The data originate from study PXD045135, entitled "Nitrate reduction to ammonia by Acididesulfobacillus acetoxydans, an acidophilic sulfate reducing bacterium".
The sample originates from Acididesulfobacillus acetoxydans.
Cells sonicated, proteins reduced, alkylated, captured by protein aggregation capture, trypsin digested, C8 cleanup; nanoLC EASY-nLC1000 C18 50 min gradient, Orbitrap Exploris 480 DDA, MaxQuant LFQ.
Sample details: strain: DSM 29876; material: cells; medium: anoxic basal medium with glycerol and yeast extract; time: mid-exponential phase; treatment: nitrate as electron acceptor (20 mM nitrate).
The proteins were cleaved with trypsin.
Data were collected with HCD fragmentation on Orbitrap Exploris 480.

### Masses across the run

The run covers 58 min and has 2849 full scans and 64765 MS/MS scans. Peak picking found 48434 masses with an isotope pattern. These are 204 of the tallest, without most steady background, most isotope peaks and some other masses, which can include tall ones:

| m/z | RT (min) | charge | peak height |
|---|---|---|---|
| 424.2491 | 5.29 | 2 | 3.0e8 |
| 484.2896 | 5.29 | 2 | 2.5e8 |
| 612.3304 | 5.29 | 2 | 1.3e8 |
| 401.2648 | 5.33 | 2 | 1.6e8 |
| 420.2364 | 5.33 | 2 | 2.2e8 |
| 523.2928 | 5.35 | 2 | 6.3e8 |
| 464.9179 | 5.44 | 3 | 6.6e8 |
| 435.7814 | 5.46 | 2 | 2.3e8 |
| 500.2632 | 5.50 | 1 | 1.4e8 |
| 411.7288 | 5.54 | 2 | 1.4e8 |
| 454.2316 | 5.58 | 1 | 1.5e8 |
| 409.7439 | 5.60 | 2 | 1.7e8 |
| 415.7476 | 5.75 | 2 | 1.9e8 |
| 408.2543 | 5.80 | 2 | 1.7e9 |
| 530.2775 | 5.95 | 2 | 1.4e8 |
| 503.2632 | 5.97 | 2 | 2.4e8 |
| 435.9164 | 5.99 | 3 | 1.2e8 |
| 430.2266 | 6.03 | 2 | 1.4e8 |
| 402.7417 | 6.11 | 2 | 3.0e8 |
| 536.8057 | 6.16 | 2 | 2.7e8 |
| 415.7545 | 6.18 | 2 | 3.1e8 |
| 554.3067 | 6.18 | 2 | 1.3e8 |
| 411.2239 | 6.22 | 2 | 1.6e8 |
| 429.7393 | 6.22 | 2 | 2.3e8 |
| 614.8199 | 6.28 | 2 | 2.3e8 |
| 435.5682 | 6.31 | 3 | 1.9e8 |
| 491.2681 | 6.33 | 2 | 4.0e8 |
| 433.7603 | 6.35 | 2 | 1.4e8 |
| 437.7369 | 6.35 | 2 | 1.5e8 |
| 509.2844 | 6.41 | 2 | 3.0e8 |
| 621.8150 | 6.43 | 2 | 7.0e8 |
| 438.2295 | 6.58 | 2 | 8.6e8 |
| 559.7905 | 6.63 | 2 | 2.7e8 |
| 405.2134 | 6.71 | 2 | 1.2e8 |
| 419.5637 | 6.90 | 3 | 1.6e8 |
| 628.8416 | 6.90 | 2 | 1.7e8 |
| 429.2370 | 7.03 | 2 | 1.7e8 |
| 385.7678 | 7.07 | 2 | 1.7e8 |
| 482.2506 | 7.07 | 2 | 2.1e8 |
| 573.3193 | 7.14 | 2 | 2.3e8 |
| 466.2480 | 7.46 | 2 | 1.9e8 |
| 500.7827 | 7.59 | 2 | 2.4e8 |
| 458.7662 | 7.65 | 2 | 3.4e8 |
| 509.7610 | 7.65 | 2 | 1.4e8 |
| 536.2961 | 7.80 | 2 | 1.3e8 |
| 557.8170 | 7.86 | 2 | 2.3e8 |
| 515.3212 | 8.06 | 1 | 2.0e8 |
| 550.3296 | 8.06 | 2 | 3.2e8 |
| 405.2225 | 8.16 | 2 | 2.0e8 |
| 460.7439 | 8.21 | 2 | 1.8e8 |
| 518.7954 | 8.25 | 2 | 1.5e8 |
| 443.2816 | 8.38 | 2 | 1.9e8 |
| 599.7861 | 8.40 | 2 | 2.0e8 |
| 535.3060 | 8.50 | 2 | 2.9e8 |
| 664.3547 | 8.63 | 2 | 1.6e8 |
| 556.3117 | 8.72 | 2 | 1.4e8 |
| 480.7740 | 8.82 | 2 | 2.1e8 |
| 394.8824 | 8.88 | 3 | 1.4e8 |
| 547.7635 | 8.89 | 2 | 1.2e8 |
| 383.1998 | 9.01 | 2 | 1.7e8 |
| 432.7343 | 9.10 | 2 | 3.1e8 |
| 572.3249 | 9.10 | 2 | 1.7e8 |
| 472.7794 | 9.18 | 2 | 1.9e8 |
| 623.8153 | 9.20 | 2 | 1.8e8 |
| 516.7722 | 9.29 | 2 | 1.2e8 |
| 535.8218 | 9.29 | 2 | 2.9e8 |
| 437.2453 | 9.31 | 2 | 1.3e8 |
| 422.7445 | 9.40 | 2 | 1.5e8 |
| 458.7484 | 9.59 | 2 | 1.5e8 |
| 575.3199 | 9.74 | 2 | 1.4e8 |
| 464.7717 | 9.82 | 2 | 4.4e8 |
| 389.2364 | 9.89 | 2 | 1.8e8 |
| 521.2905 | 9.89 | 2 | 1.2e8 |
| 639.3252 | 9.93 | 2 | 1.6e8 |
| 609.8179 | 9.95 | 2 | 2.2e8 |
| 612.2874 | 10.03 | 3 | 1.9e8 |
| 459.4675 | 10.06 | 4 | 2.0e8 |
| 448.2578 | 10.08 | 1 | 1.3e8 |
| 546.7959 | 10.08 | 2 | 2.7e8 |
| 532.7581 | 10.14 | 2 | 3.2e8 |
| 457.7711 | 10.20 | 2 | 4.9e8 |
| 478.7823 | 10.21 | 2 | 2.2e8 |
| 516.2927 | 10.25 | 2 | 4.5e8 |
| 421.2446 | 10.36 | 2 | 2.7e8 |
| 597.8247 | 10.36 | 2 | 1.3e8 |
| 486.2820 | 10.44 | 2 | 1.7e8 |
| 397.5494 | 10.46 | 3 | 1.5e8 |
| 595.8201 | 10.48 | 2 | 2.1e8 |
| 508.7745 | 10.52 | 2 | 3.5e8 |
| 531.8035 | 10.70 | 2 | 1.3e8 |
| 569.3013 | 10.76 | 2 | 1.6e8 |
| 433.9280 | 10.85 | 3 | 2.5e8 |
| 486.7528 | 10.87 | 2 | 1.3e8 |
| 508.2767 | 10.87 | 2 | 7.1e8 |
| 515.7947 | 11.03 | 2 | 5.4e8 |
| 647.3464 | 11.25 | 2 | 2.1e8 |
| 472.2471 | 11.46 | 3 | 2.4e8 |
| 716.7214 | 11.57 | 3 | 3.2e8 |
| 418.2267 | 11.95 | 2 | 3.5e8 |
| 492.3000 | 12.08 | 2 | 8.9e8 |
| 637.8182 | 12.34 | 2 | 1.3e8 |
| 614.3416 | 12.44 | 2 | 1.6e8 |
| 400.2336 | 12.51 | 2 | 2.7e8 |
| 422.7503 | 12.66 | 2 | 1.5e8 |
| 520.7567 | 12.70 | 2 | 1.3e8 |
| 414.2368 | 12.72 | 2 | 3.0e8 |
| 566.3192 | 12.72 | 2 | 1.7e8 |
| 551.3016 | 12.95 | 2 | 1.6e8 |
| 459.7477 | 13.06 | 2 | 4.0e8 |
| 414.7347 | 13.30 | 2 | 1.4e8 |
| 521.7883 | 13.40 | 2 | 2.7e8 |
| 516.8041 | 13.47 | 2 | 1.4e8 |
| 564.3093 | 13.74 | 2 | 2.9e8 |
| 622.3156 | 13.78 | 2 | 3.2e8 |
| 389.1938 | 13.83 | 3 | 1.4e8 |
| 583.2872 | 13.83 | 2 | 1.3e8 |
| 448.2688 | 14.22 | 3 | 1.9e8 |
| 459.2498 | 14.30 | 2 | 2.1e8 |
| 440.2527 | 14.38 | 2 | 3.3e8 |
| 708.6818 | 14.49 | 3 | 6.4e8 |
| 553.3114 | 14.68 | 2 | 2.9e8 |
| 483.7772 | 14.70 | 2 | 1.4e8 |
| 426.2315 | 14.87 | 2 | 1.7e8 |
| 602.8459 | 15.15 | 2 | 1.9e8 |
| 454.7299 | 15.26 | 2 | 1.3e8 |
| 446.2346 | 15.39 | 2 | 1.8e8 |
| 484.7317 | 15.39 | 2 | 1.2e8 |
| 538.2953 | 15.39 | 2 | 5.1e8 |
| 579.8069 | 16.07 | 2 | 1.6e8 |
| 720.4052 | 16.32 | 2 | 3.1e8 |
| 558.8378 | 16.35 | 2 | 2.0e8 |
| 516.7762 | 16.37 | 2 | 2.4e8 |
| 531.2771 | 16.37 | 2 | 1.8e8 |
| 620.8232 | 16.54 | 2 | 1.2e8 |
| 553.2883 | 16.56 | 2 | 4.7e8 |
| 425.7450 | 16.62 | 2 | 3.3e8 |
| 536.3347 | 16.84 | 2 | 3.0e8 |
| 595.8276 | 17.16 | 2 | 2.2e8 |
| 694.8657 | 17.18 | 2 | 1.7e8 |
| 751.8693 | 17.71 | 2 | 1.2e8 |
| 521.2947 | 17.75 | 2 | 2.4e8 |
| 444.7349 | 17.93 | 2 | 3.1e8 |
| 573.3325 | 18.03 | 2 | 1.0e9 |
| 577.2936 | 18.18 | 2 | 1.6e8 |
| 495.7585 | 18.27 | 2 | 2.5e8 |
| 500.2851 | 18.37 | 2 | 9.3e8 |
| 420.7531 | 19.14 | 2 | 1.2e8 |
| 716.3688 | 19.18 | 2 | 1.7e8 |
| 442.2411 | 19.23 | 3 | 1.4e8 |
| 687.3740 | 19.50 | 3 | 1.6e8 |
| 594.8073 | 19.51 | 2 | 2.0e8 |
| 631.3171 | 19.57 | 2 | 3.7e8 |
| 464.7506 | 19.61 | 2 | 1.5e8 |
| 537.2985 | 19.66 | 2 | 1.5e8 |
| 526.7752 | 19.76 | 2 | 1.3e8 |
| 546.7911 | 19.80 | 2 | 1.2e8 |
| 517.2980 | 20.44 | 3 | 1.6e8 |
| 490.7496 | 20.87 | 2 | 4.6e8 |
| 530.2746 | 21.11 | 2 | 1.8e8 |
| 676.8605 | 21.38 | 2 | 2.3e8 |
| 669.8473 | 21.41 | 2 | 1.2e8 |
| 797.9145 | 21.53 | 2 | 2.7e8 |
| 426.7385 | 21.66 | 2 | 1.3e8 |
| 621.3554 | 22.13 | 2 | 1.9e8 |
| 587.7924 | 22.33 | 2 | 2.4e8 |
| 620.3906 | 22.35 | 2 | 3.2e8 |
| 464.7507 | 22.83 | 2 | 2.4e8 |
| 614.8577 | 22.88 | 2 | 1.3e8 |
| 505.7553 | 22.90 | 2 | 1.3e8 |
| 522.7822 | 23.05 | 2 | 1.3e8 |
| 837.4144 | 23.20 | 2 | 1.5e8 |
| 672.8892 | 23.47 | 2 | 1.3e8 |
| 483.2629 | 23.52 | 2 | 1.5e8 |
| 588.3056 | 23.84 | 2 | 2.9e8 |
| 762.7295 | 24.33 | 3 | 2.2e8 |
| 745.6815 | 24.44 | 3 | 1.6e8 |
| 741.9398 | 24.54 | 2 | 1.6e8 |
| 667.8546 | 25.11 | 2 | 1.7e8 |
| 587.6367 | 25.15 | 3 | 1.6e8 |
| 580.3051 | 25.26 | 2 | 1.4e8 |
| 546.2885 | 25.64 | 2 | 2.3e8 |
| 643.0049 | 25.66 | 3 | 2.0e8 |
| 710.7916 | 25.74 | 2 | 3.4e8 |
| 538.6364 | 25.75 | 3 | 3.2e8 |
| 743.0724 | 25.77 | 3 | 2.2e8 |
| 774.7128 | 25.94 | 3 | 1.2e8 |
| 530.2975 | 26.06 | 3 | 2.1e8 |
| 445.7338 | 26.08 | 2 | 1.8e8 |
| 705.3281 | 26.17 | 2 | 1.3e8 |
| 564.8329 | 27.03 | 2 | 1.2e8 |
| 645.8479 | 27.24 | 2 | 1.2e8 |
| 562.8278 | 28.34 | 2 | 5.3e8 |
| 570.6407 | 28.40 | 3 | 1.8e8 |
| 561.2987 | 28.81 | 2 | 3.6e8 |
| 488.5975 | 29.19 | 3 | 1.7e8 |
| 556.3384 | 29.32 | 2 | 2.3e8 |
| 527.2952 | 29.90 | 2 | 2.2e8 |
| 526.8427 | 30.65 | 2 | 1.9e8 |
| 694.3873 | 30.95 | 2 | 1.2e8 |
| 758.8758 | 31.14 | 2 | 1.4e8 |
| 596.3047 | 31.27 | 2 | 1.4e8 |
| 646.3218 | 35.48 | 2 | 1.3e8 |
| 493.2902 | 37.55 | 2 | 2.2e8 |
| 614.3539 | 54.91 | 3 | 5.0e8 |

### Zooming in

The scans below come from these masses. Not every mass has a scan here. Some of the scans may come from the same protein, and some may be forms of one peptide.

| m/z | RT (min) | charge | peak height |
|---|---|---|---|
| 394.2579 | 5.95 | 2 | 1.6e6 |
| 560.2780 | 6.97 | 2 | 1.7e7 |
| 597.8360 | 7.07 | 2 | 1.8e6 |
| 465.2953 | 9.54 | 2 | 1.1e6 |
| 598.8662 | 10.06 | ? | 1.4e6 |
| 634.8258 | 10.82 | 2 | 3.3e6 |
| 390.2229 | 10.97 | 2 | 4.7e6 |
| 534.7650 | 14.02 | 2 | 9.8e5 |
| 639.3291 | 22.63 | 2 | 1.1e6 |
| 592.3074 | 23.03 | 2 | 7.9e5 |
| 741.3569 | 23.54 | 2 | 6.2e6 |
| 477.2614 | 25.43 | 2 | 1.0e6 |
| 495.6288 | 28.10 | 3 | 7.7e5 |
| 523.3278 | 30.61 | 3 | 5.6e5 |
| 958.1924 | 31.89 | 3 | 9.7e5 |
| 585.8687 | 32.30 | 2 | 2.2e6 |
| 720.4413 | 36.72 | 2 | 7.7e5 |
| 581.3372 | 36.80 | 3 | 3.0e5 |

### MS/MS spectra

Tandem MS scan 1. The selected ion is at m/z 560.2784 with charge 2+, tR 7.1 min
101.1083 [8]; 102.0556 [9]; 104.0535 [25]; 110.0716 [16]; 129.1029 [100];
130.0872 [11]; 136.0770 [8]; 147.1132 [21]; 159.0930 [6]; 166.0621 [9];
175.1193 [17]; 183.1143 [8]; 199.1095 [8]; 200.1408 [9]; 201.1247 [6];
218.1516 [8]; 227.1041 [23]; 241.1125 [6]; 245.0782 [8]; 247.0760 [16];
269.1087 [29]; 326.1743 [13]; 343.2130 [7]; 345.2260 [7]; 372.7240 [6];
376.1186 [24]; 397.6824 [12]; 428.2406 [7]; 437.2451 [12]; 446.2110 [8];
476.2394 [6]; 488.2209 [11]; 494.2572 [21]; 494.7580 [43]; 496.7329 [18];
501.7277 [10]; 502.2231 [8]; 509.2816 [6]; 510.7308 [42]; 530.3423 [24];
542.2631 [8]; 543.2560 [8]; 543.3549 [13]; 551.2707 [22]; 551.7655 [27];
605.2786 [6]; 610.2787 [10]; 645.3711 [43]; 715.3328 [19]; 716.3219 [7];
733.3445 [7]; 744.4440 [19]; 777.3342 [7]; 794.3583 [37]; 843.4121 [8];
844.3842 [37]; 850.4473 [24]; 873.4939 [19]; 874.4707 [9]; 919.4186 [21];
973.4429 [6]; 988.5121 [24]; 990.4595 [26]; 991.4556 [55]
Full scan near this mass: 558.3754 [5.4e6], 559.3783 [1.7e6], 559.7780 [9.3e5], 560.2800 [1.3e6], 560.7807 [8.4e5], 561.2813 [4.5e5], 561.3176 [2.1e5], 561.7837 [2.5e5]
Annotated peaks:
immonium K: 101.1083
immonium E: 102.0556
immonium M: 104.0535
y1: 175.1193
b2: 247.0760
y3: 345.2260
y7 2+: 372.7240
b3: 376.1186
y8-H2O 2+: 428.2406
y8 2+: 437.2451
y9 2+: 494.7580
y5: 530.3423
parent-H2O 2+: 551.2707
parent-NH3 2+: 551.7655
y6: 645.3711
y7: 744.4440
y9: 988.5121
Possible sequences: {"MDEVDGKVAR": 0.95}
Source protein: DNA helicase-like protein (DEACI_0032, A0A8S0WR66)

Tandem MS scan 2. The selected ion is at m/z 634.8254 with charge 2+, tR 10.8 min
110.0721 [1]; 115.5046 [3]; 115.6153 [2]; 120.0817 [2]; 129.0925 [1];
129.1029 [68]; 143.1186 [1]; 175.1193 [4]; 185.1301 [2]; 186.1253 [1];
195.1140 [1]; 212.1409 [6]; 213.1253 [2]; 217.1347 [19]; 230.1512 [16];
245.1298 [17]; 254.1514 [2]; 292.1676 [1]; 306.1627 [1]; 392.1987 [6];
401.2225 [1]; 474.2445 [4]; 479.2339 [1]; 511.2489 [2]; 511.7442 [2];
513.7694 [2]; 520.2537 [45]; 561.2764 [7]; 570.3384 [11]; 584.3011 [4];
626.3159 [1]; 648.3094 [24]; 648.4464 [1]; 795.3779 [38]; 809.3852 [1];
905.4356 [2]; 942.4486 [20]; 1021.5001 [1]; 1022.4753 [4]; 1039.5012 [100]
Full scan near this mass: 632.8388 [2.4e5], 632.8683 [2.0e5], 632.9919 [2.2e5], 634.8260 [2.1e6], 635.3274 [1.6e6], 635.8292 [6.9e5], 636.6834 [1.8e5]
Annotated peaks:
immonium F: 120.0817
y1: 175.1193
b2-H2O: 212.1409
b2-NH3: 213.1253
int(PF-CO): 217.1347
b2: 230.1512
int(PF): 245.1298
int(PFF): 392.1987
y4: 474.2445
int(PFFS): 479.2339
y9-H2O 2+: 511.2489
y9-NH3 2+: 511.7442
y9 2+: 520.2537
y5: 561.2764
y10 2+: 584.3011
parent-NH3 2+: 626.3159
y6: 648.3094
y7: 795.3779
y8: 942.4486
y9-NH3: 1022.4753
y9: 1039.5012
Possible sequences: {"TKPFFSSGQNR": 0.99}
Source protein: DNA helicase-like protein (DEACI_0032, A0A8S0WR66)

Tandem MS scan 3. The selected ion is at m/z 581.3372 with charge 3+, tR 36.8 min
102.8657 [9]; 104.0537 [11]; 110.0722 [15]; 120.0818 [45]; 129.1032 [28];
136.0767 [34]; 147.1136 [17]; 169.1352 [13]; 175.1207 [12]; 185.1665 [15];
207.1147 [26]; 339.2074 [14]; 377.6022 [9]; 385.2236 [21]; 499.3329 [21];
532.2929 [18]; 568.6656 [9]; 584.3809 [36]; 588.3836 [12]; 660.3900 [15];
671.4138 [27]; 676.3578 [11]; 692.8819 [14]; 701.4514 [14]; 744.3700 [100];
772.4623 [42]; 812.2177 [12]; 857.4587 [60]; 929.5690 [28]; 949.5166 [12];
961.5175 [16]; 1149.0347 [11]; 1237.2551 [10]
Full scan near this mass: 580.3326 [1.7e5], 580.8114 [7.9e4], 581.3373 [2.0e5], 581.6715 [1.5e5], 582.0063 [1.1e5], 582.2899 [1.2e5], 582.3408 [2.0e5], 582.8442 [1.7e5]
Annotated peaks:
immonium F: 120.0818
y1-H2O: 129.1032
y1: 147.1136
int(PLQ): 339.2074
b3: 385.2236
b4: 532.2929
y5: 584.3809
y6: 671.4138
b6: 744.3700
y7: 772.4623
b7: 857.4587
Possible sequences: {"RLDFPDLLTSPLQVK": 0.99}
Source protein: DNA helicase-like protein (DEACI_0032, A0A8S0WR66)

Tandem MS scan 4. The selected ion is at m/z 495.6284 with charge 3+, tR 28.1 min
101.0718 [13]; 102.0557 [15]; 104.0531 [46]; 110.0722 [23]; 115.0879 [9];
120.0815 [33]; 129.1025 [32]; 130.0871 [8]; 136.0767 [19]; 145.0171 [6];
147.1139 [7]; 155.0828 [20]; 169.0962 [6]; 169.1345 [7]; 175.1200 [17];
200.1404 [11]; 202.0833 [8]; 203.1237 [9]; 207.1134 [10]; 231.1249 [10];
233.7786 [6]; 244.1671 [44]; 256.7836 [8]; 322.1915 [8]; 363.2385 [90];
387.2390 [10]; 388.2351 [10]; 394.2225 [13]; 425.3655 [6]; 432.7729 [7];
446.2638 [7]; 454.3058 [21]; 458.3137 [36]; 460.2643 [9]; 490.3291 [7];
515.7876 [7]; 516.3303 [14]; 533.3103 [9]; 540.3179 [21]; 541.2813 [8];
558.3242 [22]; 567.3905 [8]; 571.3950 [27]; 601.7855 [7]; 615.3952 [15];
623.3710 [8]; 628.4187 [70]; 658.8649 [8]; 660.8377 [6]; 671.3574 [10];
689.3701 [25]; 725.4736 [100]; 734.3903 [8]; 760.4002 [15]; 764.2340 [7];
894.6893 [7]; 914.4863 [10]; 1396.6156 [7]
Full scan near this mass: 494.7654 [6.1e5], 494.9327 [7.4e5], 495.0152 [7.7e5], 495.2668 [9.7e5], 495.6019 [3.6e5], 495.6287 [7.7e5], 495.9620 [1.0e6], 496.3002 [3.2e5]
Annotated peaks:
immonium M: 104.0531
int(PG): 155.0828
y1: 175.1200
y7 2+: 363.2385
y4: 458.3137
b5-H2O: 540.3179
b5: 558.3242
y5: 571.3950
y6: 628.4187
b6-H2O: 671.3574
b6: 689.3701
y7: 725.4736
b7: 760.4002
b9: 914.4863
Possible sequences: {"KNTLTMAPGLGLLR": 0.99}
Source protein: Cyanophycinase (DEACI_0519, A0A8S0Y1S4)

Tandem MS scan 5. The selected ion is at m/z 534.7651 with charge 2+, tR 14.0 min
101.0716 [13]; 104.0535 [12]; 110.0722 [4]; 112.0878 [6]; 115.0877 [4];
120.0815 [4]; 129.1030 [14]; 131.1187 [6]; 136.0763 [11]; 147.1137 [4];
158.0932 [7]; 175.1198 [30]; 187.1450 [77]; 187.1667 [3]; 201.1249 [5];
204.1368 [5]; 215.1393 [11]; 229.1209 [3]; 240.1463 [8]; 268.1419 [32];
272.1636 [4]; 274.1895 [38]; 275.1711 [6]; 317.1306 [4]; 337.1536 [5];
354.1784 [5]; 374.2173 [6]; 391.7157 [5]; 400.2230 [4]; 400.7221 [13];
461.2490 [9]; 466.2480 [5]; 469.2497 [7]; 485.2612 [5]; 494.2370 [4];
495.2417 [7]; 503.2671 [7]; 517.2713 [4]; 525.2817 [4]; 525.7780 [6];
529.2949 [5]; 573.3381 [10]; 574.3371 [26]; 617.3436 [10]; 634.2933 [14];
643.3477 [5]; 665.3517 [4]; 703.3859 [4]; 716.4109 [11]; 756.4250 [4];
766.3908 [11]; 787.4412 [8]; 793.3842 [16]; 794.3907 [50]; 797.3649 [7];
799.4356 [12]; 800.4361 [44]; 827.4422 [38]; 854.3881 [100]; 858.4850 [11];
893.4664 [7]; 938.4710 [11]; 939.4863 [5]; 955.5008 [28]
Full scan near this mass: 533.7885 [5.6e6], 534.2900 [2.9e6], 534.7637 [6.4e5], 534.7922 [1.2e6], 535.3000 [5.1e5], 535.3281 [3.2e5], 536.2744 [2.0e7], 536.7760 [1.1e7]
Annotated peaks:
immonium Q: 101.0716
immonium M: 104.0535
immonium R-NH3: 112.0878
immonium Y: 136.0763
y1-NH3: 158.0932
y1: 175.1198
a2: 187.1450
b2: 215.1393
b3: 272.1636
y3: 374.2173
y4: 503.2671
y5: 634.2933
y6: 797.3649
y7: 854.3881
Possible sequences: {"TIGYMEAQR": 0.99}
Source protein: DNA helicase-like protein (DEACI_0032, A0A8S0WR66)

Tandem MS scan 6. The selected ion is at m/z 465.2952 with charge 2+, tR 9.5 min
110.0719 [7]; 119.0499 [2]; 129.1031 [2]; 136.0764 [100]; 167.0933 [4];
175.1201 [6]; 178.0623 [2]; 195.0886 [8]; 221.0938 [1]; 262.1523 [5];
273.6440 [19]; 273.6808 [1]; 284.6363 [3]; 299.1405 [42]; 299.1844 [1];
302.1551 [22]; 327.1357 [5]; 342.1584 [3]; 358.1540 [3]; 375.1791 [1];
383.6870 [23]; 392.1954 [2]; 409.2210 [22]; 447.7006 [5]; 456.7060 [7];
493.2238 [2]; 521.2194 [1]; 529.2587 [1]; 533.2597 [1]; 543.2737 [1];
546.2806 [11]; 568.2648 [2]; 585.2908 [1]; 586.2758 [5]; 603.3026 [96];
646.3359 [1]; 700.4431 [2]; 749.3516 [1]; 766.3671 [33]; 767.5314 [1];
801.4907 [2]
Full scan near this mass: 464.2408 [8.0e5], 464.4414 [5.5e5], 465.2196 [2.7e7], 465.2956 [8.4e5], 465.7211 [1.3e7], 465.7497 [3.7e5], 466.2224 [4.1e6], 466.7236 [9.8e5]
Annotated peaks:
y1: 175.1201
y6: 700.4431
y7: 801.4907
Possible sequences: {"KTVLLAER": 0.90}
Source protein: AP endonuclease family 2 C terminus (DEACI_3316, A0A8S0XZX6)
Likely also present: YYGHFSR/2 at m/z 465.22, with y2 262.1523, b2 327.1357, y3 409.2210, y4 546.2806, y5 603.3026, y6 766.3671

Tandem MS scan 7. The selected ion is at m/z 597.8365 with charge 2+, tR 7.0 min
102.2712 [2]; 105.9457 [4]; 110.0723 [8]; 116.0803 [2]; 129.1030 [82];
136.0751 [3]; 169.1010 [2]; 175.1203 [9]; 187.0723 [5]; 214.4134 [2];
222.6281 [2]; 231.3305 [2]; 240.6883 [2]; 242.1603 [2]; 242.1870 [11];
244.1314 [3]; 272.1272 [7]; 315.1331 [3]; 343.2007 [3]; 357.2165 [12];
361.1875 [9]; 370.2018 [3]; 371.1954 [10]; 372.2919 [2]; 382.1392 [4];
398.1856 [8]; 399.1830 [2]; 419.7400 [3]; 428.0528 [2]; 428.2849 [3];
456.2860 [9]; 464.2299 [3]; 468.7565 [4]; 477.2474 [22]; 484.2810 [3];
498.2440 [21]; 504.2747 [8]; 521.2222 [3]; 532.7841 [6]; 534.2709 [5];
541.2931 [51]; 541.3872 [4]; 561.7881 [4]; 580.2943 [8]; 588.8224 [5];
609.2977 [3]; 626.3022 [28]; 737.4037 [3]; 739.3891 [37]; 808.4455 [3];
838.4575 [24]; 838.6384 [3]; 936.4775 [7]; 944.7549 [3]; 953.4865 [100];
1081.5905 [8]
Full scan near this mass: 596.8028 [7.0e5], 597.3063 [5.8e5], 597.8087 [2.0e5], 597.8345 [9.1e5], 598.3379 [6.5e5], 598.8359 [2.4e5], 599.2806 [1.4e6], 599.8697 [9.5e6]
Annotated peaks:
immonium H: 110.0723
y1: 175.1203
int(GE): 187.0723
b2: 242.1870
int(KD): 244.1314
int(KDV): 343.2007
b3: 357.2165
y3: 361.1875
y6 2+: 370.2018
y7 2+: 419.7400
b4: 456.2860
y8 2+: 477.2474
y4: 498.2440
y9-NH3 2+: 532.7841
y9 2+: 541.2931
parent-H2O 2+: 588.8224
y5: 626.3022
y6: 739.3891
y7: 838.4575
y8: 953.4865
y9: 1081.5905
Possible sequences: {"IKDVLQHGER": 0.99}
Source protein: DNA helicase-like protein (DEACI_0032, A0A8S0WR66)

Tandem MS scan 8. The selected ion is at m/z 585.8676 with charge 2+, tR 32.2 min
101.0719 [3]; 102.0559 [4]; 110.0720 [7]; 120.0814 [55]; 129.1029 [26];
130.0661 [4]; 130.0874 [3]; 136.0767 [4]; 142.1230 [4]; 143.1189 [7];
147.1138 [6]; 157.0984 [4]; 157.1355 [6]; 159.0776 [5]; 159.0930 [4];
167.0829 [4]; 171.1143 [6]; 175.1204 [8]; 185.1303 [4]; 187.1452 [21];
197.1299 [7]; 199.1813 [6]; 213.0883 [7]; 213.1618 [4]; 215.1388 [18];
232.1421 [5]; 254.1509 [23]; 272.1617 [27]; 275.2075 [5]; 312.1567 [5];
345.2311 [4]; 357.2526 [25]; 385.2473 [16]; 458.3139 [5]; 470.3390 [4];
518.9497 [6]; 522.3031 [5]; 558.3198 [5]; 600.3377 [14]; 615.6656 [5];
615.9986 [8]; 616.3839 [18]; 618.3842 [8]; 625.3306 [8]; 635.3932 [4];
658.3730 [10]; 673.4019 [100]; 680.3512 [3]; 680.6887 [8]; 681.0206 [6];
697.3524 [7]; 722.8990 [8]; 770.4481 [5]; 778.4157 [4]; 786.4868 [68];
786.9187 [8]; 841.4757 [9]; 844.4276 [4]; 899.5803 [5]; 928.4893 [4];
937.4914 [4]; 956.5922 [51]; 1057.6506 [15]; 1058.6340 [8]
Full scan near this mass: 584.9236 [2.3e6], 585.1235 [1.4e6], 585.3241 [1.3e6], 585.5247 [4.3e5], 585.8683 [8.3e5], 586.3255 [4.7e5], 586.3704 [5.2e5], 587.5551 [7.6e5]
Annotated peaks:
int(GL-CO): 143.1189
int(TG): 159.0776
int(GL): 171.1143
y1: 175.1204
a2: 187.1452
b2-H2O: 197.1299
b2: 215.1388
y2: 232.1421
b3-H2O: 254.1509
b3: 272.1617
y3: 345.2311
a4: 357.2526
b4: 385.2473
y4: 458.3139
y6: 616.3839
y7: 673.4019
y8: 786.4868
y9: 899.5803
y10: 956.5922
y11: 1057.6506
Possible sequences: {"ITGLLGGTLLGR": 0.99}
Source protein: Cyanophycinase (DEACI_0519, A0A8S0Y1S4)
Likely also present: SPEIAAQFAAGLPDVAAK/3 at m/z 585.99, with y1 147.1138, y6 600.3377, b7 697.3524, y8 770.4481, b8 844.4276

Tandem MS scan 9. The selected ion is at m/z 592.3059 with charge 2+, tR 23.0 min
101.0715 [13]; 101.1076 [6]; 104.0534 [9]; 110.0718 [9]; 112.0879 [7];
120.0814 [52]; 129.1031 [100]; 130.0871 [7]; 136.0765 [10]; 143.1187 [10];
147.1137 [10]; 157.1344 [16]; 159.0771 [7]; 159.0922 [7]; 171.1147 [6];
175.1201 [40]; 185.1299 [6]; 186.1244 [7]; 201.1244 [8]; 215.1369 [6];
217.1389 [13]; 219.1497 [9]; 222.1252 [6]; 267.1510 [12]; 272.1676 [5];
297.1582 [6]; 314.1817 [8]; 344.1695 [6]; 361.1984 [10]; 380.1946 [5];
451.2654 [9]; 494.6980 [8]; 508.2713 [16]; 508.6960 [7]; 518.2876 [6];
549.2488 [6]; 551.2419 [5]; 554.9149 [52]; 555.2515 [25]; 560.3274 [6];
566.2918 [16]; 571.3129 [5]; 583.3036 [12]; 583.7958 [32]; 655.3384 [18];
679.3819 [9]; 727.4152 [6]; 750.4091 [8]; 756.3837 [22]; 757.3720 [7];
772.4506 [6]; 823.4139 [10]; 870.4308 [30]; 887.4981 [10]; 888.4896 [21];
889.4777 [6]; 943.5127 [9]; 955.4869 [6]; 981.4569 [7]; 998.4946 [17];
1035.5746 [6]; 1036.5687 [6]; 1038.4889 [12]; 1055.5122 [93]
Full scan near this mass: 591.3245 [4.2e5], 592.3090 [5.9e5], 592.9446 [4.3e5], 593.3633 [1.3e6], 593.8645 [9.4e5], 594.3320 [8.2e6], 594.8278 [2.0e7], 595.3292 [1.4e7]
Annotated peaks:
immonium Q: 101.0715
a1: 101.1076
immonium R-NH3: 112.0879
immonium F: 120.0814
immonium W: 159.0922
y1: 175.1201
b2: 186.1244
b3-NH3: 297.1582
b3: 314.1817
y2-NH3: 344.1695
y2: 361.1984
y3: 508.2713
parent-H2O 2+: 583.3036
parent-NH3 2+: 583.7958
y4: 655.3384
y5: 756.3837
b7: 823.4139
y6: 870.4308
y7-NH3: 981.4569
y7: 998.4946
y8-NH3: 1038.4889
y8: 1055.5122
Possible sequences: {"KGQNTFFWR": 0.99}
Source protein: DNA helicase-like protein (DEACI_0032, A0A8S0WR66)

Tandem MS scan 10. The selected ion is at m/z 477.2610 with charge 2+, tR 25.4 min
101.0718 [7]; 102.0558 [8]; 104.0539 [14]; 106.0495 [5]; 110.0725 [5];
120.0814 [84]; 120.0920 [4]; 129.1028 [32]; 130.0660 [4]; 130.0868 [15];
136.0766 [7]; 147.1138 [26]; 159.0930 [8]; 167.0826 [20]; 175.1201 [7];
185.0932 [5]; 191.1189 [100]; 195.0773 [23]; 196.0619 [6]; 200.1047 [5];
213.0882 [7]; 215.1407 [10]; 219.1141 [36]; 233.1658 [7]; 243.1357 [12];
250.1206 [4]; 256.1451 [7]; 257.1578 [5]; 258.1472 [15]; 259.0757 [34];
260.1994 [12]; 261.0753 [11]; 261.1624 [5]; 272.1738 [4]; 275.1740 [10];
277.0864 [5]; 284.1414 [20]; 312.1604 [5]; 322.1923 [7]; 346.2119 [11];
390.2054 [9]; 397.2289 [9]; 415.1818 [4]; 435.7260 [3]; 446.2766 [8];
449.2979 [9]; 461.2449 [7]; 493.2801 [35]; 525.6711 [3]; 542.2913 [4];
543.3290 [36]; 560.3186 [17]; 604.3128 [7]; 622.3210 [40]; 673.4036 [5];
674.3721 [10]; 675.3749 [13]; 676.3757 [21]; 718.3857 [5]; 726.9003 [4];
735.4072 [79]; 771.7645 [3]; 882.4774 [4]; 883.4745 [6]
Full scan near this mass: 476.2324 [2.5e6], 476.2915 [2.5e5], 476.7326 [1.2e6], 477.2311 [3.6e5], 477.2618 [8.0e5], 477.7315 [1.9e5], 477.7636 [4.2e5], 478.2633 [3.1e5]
Annotated peaks:
immonium Q: 101.0718
immonium E: 102.0558
immonium F: 120.0814
y1-H2O: 129.1028
y1-NH3: 130.0868
y1: 147.1138
a2: 191.1189
int(AQ): 200.1047
int(LE-CO): 215.1407
b2: 219.1141
int(FL-CO): 233.1658
int(LE): 243.1357
y2-NH3: 258.1472
int(FL): 261.1624
y2: 275.1740
y3: 346.2119
int(FLE): 390.2054
b4: 461.2449
y4: 493.2801
y5-H2O: 604.3128
y5: 622.3210
y6-NH3: 718.3857
y6: 735.4072
y7: 882.4774
Possible sequences: {"AFLEFAQK": 0.99}
Source protein: DNA helicase-like protein (DEACI_0032, A0A8S0WR66)

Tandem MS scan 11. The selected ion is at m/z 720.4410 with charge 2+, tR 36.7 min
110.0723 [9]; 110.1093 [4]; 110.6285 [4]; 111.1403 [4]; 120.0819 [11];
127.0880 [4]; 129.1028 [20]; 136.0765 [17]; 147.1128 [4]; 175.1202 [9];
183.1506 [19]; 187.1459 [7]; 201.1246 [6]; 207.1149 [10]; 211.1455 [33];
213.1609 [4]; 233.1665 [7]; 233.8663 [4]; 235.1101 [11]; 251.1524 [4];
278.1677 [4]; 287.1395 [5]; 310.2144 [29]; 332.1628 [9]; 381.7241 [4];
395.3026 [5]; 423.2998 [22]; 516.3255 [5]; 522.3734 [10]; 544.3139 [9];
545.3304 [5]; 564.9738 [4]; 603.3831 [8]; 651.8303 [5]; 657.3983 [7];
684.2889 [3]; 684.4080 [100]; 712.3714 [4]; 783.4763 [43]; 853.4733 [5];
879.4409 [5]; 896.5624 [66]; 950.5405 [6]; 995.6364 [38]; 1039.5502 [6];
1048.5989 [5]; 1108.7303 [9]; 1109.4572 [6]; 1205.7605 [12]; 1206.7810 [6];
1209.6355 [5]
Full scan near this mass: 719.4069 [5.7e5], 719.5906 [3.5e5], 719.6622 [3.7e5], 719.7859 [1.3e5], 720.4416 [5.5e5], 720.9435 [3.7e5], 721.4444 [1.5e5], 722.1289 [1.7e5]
Annotated peaks:
immonium Y: 136.0765
y1: 175.1202
int(PL-CO): 183.1506
a2: 207.1149
int(PL): 211.1455
int(LV): 213.1609
b2: 235.1101
int(PLV): 310.2144
b3: 332.1628
int(PLVL): 423.2998
b5: 544.3139
y11 2+: 603.3831
b6: 657.3983
y6: 684.4080
y7: 783.4763
y8: 896.5624
y9: 995.6364
y10: 1108.7303
y11: 1205.7605
Possible sequences: {"YAPLVLVPVEIAR": 0.99}
Source protein: DNA helicase-like protein (DEACI_0032, A0A8S0WR66)

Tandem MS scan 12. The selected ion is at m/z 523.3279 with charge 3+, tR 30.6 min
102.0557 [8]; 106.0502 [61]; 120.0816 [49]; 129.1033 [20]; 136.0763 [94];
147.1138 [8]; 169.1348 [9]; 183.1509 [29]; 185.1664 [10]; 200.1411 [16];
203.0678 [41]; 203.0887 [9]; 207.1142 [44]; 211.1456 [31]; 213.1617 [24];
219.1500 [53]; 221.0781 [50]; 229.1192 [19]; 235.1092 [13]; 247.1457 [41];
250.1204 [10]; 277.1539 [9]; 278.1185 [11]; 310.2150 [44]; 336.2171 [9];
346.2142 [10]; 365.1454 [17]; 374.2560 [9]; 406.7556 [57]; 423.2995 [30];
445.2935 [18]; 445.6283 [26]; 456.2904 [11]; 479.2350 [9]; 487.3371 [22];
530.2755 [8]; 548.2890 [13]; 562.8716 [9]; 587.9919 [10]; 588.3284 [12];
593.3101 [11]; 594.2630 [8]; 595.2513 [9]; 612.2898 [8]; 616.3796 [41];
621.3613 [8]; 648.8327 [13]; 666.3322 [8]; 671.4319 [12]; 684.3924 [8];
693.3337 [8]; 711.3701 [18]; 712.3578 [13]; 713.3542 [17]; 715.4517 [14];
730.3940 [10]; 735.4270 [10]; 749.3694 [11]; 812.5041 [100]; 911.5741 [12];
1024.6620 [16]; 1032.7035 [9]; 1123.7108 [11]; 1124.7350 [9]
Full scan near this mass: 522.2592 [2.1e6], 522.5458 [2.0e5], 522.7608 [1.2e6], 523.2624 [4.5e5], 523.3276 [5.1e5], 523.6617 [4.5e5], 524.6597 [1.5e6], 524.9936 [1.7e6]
Compared with scan 11, the neutral mass is about 128.09 Da heavier. The peaks in common include scan 11's b2. Moved by the same mass: that scan's y6 to 812.5041 (y7 here), y7 to 911.5741 (y8 here), y8 to 1024.6620 (y9 here).
Annotated peaks:
immonium E: 102.0557
y1-H2O: 129.1033
immonium Y: 136.0763
y1: 147.1138
a2: 207.1142
b2: 235.1092
int(PLV): 310.2150
y3: 374.2560
y7 2+: 406.7556
int(PLVL): 423.2995
y12 3+: 445.2935
y12 3+ M+1: 445.6283
y8 2+: 456.2904
y4: 487.3371
y5: 616.3796
y6: 715.4517
y7: 812.5041
y8: 911.5741
y9: 1024.6620
Possible sequences: {"YAPLVLVPVEIARK": 0.99}
Source protein: DNA helicase-like protein (DEACI_0032, A0A8S0WR66)

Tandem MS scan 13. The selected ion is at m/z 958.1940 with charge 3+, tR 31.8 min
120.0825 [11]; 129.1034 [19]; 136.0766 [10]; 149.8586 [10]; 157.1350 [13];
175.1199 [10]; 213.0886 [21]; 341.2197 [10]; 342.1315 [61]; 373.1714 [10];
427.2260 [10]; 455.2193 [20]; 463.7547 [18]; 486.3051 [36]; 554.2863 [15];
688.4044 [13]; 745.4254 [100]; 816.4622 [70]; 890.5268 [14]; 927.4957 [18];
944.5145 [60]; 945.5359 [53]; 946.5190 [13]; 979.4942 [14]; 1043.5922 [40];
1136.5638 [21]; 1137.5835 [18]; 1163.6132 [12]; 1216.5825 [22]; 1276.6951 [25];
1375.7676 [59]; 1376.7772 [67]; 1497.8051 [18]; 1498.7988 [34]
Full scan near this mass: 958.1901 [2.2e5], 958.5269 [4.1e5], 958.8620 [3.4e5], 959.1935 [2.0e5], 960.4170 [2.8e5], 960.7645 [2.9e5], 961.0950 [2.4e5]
Annotated peaks:
a2: 157.1350
y1: 175.1199
int(PD): 213.0886
int(IVQ): 341.2197
int(PDE): 342.1315
int(PDEI): 455.2193
y9-H2O 2+: 463.7547
y4: 486.3051
int(PDEIV): 554.2863
y6: 688.4044
y7: 745.4254
y8: 816.4622
y9-NH3: 927.4957
y9: 944.5145
y10: 1043.5922
b12: 1163.6132
b13: 1276.6951
b14: 1375.7676
b14 M+1: 1376.7772
y14: 1497.8051
Possible sequences: {"ALTEAPTGLHTALVPDEIVQAGTTPLTR": 0.90}
Source protein: DNA helicase-like protein (DEACI_0032, A0A8S0WR66)

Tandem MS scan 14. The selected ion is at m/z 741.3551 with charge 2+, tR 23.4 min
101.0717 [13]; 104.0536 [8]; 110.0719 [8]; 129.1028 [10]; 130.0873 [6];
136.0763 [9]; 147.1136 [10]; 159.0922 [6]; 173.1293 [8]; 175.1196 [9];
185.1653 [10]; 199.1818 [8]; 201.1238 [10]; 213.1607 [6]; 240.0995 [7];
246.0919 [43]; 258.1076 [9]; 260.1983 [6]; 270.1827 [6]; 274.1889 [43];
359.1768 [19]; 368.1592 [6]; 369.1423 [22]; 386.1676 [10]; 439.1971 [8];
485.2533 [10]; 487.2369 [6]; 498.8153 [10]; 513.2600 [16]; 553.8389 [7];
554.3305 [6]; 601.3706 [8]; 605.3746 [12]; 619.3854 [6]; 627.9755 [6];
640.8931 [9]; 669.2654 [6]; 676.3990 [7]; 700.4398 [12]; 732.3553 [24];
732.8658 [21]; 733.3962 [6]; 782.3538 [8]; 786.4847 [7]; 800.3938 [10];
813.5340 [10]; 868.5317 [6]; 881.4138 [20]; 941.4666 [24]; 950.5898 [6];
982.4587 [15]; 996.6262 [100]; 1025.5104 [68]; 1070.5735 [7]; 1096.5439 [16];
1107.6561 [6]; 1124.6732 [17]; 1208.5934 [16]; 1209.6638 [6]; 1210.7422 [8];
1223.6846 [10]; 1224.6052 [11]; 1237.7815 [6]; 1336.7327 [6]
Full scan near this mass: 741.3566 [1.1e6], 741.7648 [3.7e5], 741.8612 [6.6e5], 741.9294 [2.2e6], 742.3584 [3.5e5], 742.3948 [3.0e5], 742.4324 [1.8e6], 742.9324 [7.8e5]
Annotated peaks:
a1: 101.0717
immonium Y: 136.0763
y1: 175.1196
b2-H2O: 240.0995
b2: 258.1076
b3-H2O: 368.1592
b3-NH3: 369.1423
b3: 386.1676
b4-H2O: 439.1971
y3: 485.2533
y8 2+: 513.2600
parent-H2O 2+: 732.3553
y6: 800.3938
y8: 1025.5104
y9: 1096.5439
y10: 1224.6052
Possible sequences: {"QEQAPQSLDFYR": 0.99}
Source protein: DNA helicase-like protein (DEACI_0032, A0A8S0WR66)
Likely also present: MNIQPLGDRVVIK/2 at m/z 741.93, with y1 147.1136, b2 246.0919, y2 260.1983, b3 359.1768, b4 487.2369, y7 786.4847, y9 996.6262

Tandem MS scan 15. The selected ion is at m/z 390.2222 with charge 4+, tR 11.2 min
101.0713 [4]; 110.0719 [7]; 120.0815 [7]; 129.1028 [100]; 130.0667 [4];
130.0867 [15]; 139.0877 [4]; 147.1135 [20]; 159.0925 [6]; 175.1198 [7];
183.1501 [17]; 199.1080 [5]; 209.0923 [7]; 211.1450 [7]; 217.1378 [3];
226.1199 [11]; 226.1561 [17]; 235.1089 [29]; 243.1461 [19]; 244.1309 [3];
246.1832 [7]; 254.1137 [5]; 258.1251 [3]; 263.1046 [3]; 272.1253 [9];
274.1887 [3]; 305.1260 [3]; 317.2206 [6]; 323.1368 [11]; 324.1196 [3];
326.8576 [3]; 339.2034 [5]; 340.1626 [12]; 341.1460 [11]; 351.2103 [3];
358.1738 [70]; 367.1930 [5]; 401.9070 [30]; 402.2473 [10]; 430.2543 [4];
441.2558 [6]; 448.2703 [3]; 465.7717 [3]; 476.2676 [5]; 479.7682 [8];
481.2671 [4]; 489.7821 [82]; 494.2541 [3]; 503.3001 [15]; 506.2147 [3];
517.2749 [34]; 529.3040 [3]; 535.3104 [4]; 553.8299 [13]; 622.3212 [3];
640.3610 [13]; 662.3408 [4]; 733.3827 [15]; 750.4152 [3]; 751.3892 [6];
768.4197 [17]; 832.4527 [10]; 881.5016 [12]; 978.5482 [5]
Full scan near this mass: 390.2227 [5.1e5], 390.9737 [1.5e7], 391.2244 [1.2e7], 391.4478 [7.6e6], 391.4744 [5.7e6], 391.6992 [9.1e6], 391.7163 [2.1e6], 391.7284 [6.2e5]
Annotated peaks:
immonium Q: 101.0713
y1-H2O: 129.1028
y1-NH3: 130.0867
y1: 147.1135
b2-H2O: 226.1199
b2: 244.1309
y2: 246.1832
y9 2+: 430.2543
y4: 476.2676
y5-H2O: 529.3040
Possible sequences: {"KDVLDQLGAAAETVK": 0.75}
Source protein: DNA helicase-like protein (DEACI_0032, A0A8S0WR66), if the peptide is right
Likely also present: NKDPKPLQHWAVK/4 at m/z 390.97, with b2 243.1461, y3 317.2206, b3 358.1738, y4 503.3001, y5 640.3610, y6 768.4197, y7 881.5016

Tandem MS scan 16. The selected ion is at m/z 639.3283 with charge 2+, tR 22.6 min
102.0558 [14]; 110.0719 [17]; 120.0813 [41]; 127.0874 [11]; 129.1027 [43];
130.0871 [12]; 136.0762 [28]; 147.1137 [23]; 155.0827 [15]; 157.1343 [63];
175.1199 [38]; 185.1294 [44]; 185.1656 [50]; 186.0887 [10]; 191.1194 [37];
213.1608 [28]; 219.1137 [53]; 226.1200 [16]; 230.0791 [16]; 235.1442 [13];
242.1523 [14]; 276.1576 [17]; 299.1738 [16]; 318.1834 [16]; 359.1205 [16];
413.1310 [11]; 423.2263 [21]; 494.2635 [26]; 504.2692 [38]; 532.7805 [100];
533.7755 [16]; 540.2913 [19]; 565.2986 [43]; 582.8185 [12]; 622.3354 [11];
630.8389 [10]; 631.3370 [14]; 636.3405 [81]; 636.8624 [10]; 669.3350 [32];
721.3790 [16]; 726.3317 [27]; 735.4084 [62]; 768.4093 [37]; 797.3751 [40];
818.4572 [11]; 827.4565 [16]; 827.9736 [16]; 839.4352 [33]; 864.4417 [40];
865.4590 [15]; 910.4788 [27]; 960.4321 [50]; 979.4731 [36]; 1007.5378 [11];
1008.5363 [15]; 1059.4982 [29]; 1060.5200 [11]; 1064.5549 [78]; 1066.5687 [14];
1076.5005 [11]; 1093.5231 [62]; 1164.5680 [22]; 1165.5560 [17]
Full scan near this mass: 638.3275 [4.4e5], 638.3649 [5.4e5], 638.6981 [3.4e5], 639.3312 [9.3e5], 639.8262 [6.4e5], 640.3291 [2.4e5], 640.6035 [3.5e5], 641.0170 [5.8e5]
Annotated peaks:
immonium E: 102.0558
immonium F: 120.0813
y1-H2O: 129.1027
y1-NH3: 130.0871
y1: 147.1137
a2: 157.1343
b2: 185.1294
int(VAA): 242.1523
y2: 276.1576
b3: 299.1738
int(NDE): 359.1205
y3: 423.2263
y4: 494.2635
y5: 565.2986
y6: 636.3405
y7: 735.4084
y8: 864.4417
y9: 979.4731
y10-NH3: 1076.5005
y10: 1093.5231
y11: 1164.5680
Possible sequences: {"LANDEVAAAFEK": 0.99}
Source protein: DNA helicase-like protein (DEACI_0032, A0A8S0WR66)
Likely also present: AFVYAYEESAK/2 at m/z 639.31, with b2 219.1137, b3 318.1834, y6 726.3317, y7 797.3751, y8 960.4321

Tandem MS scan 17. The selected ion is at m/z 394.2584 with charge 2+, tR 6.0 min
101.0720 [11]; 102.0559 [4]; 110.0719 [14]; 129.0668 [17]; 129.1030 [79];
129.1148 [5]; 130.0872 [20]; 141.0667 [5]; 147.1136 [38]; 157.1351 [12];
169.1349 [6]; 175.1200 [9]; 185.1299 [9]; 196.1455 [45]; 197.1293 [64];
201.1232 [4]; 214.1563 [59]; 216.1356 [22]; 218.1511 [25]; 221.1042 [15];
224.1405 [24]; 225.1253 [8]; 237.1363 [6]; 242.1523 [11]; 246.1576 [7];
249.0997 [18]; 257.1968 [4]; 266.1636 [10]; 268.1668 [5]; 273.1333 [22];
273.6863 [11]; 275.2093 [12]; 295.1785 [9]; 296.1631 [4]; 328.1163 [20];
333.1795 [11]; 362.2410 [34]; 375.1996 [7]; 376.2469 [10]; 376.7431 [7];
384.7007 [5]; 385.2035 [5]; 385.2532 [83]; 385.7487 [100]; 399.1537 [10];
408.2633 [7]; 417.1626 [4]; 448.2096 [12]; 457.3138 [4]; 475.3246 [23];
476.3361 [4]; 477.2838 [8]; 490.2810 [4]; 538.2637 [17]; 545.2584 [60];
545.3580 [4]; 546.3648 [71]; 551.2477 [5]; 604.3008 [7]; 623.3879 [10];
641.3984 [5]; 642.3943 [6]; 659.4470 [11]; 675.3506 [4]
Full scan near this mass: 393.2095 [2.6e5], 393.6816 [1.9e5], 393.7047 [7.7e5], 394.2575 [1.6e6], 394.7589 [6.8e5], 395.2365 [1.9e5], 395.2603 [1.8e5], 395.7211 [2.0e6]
Annotated peaks:
a1: 101.0720
y1-H2O: 129.1030
y1-NH3: 130.0872
y1: 147.1136
int(LA-CO): 157.1351
int(LA): 185.1299
int(LS): 201.1232
a2: 214.1563
int(SK): 216.1356
b2-H2O: 224.1405
b2-NH3: 225.1253
b2: 242.1523
y2-H2O: 257.1968
y5 2+: 273.6863
y2: 275.2093
b3-H2O: 295.1785
b3-NH3: 296.1631
y3: 362.2410
parent-H2O 2+: 385.2532
parent-NH3 2+: 385.7487
b4-H2O: 408.2633
y4-H2O: 457.3138
y4: 475.3246
y5: 546.3648
b6-H2O: 623.3879
b6: 641.3984
y6: 659.4470
Possible sequences: {"QLALSKK": 0.99}
Source protein: DNA helicase-like protein (DEACI_0032, A0A8S0WR66)

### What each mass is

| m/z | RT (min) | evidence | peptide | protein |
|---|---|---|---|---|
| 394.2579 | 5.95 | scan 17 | QLALSKK | DNA helicase-like protein (A0A8S0WR66) |
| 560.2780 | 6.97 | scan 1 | MDEVDGKVAR | DNA helicase-like protein (A0A8S0WR66) |
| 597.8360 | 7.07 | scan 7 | IKDVLQHGER | DNA helicase-like protein (A0A8S0WR66) |
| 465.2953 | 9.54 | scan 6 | KTVLLAER | AP endonuclease family 2 C terminus (A0A8S0XZX6) |
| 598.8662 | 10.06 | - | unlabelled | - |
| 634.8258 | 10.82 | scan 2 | TKPFFSSGQNR | DNA helicase-like protein (A0A8S0WR66) |
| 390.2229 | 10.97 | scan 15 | KDVLDQLGAAAETVK (uncertain) | DNA helicase-like protein (A0A8S0WR66), if the peptide is right |
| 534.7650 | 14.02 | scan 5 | TIGYMEAQR | DNA helicase-like protein (A0A8S0WR66) |
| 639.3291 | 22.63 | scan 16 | LANDEVAAAFEK | DNA helicase-like protein (A0A8S0WR66) |
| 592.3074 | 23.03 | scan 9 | KGQNTFFWR | DNA helicase-like protein (A0A8S0WR66) |
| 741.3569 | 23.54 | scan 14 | QEQAPQSLDFYR | DNA helicase-like protein (A0A8S0WR66) |
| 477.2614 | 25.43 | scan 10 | AFLEFAQK | DNA helicase-like protein (A0A8S0WR66) |
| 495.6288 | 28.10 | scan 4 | KNTLTMAPGLGLLR | Cyanophycinase (A0A8S0Y1S4) |
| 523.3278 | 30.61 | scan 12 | YAPLVLVPVEIARK | DNA helicase-like protein (A0A8S0WR66) |
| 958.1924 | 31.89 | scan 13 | ALTEAPTGLHTALVPDEIVQAGTTPLTR | DNA helicase-like protein (A0A8S0WR66) |
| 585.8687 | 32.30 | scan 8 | ITGLLGGTLLGR | Cyanophycinase (A0A8S0Y1S4) |
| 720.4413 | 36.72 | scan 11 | YAPLVLVPVEIAR | DNA helicase-like protein (A0A8S0WR66) |
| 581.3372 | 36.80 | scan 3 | RLDFPDLLTSPLQVK | DNA helicase-like protein (A0A8S0WR66) |

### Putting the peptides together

- Scans 1, 2, 3, 5, 7, 9, 10, 11, 12, 13, 14, 16 and 17: 13 peptides of DNA helicase-like protein (DEACI_0032, A0A8S0WR66). These scans cover residues 294-302, 352-379, 519-532, 900-914, 936-955, 1007-1013, 1191-1202, 1595-1602, 1748-1758 and 1888-1908 of its 1990 residues. Scan 15 may belong here too.
- Scans 4 and 8: 2 peptides of Cyanophycinase (DEACI_0519, A0A8S0Y1S4). These scans cover residues 102-113 and 150-163 of its 266 residues.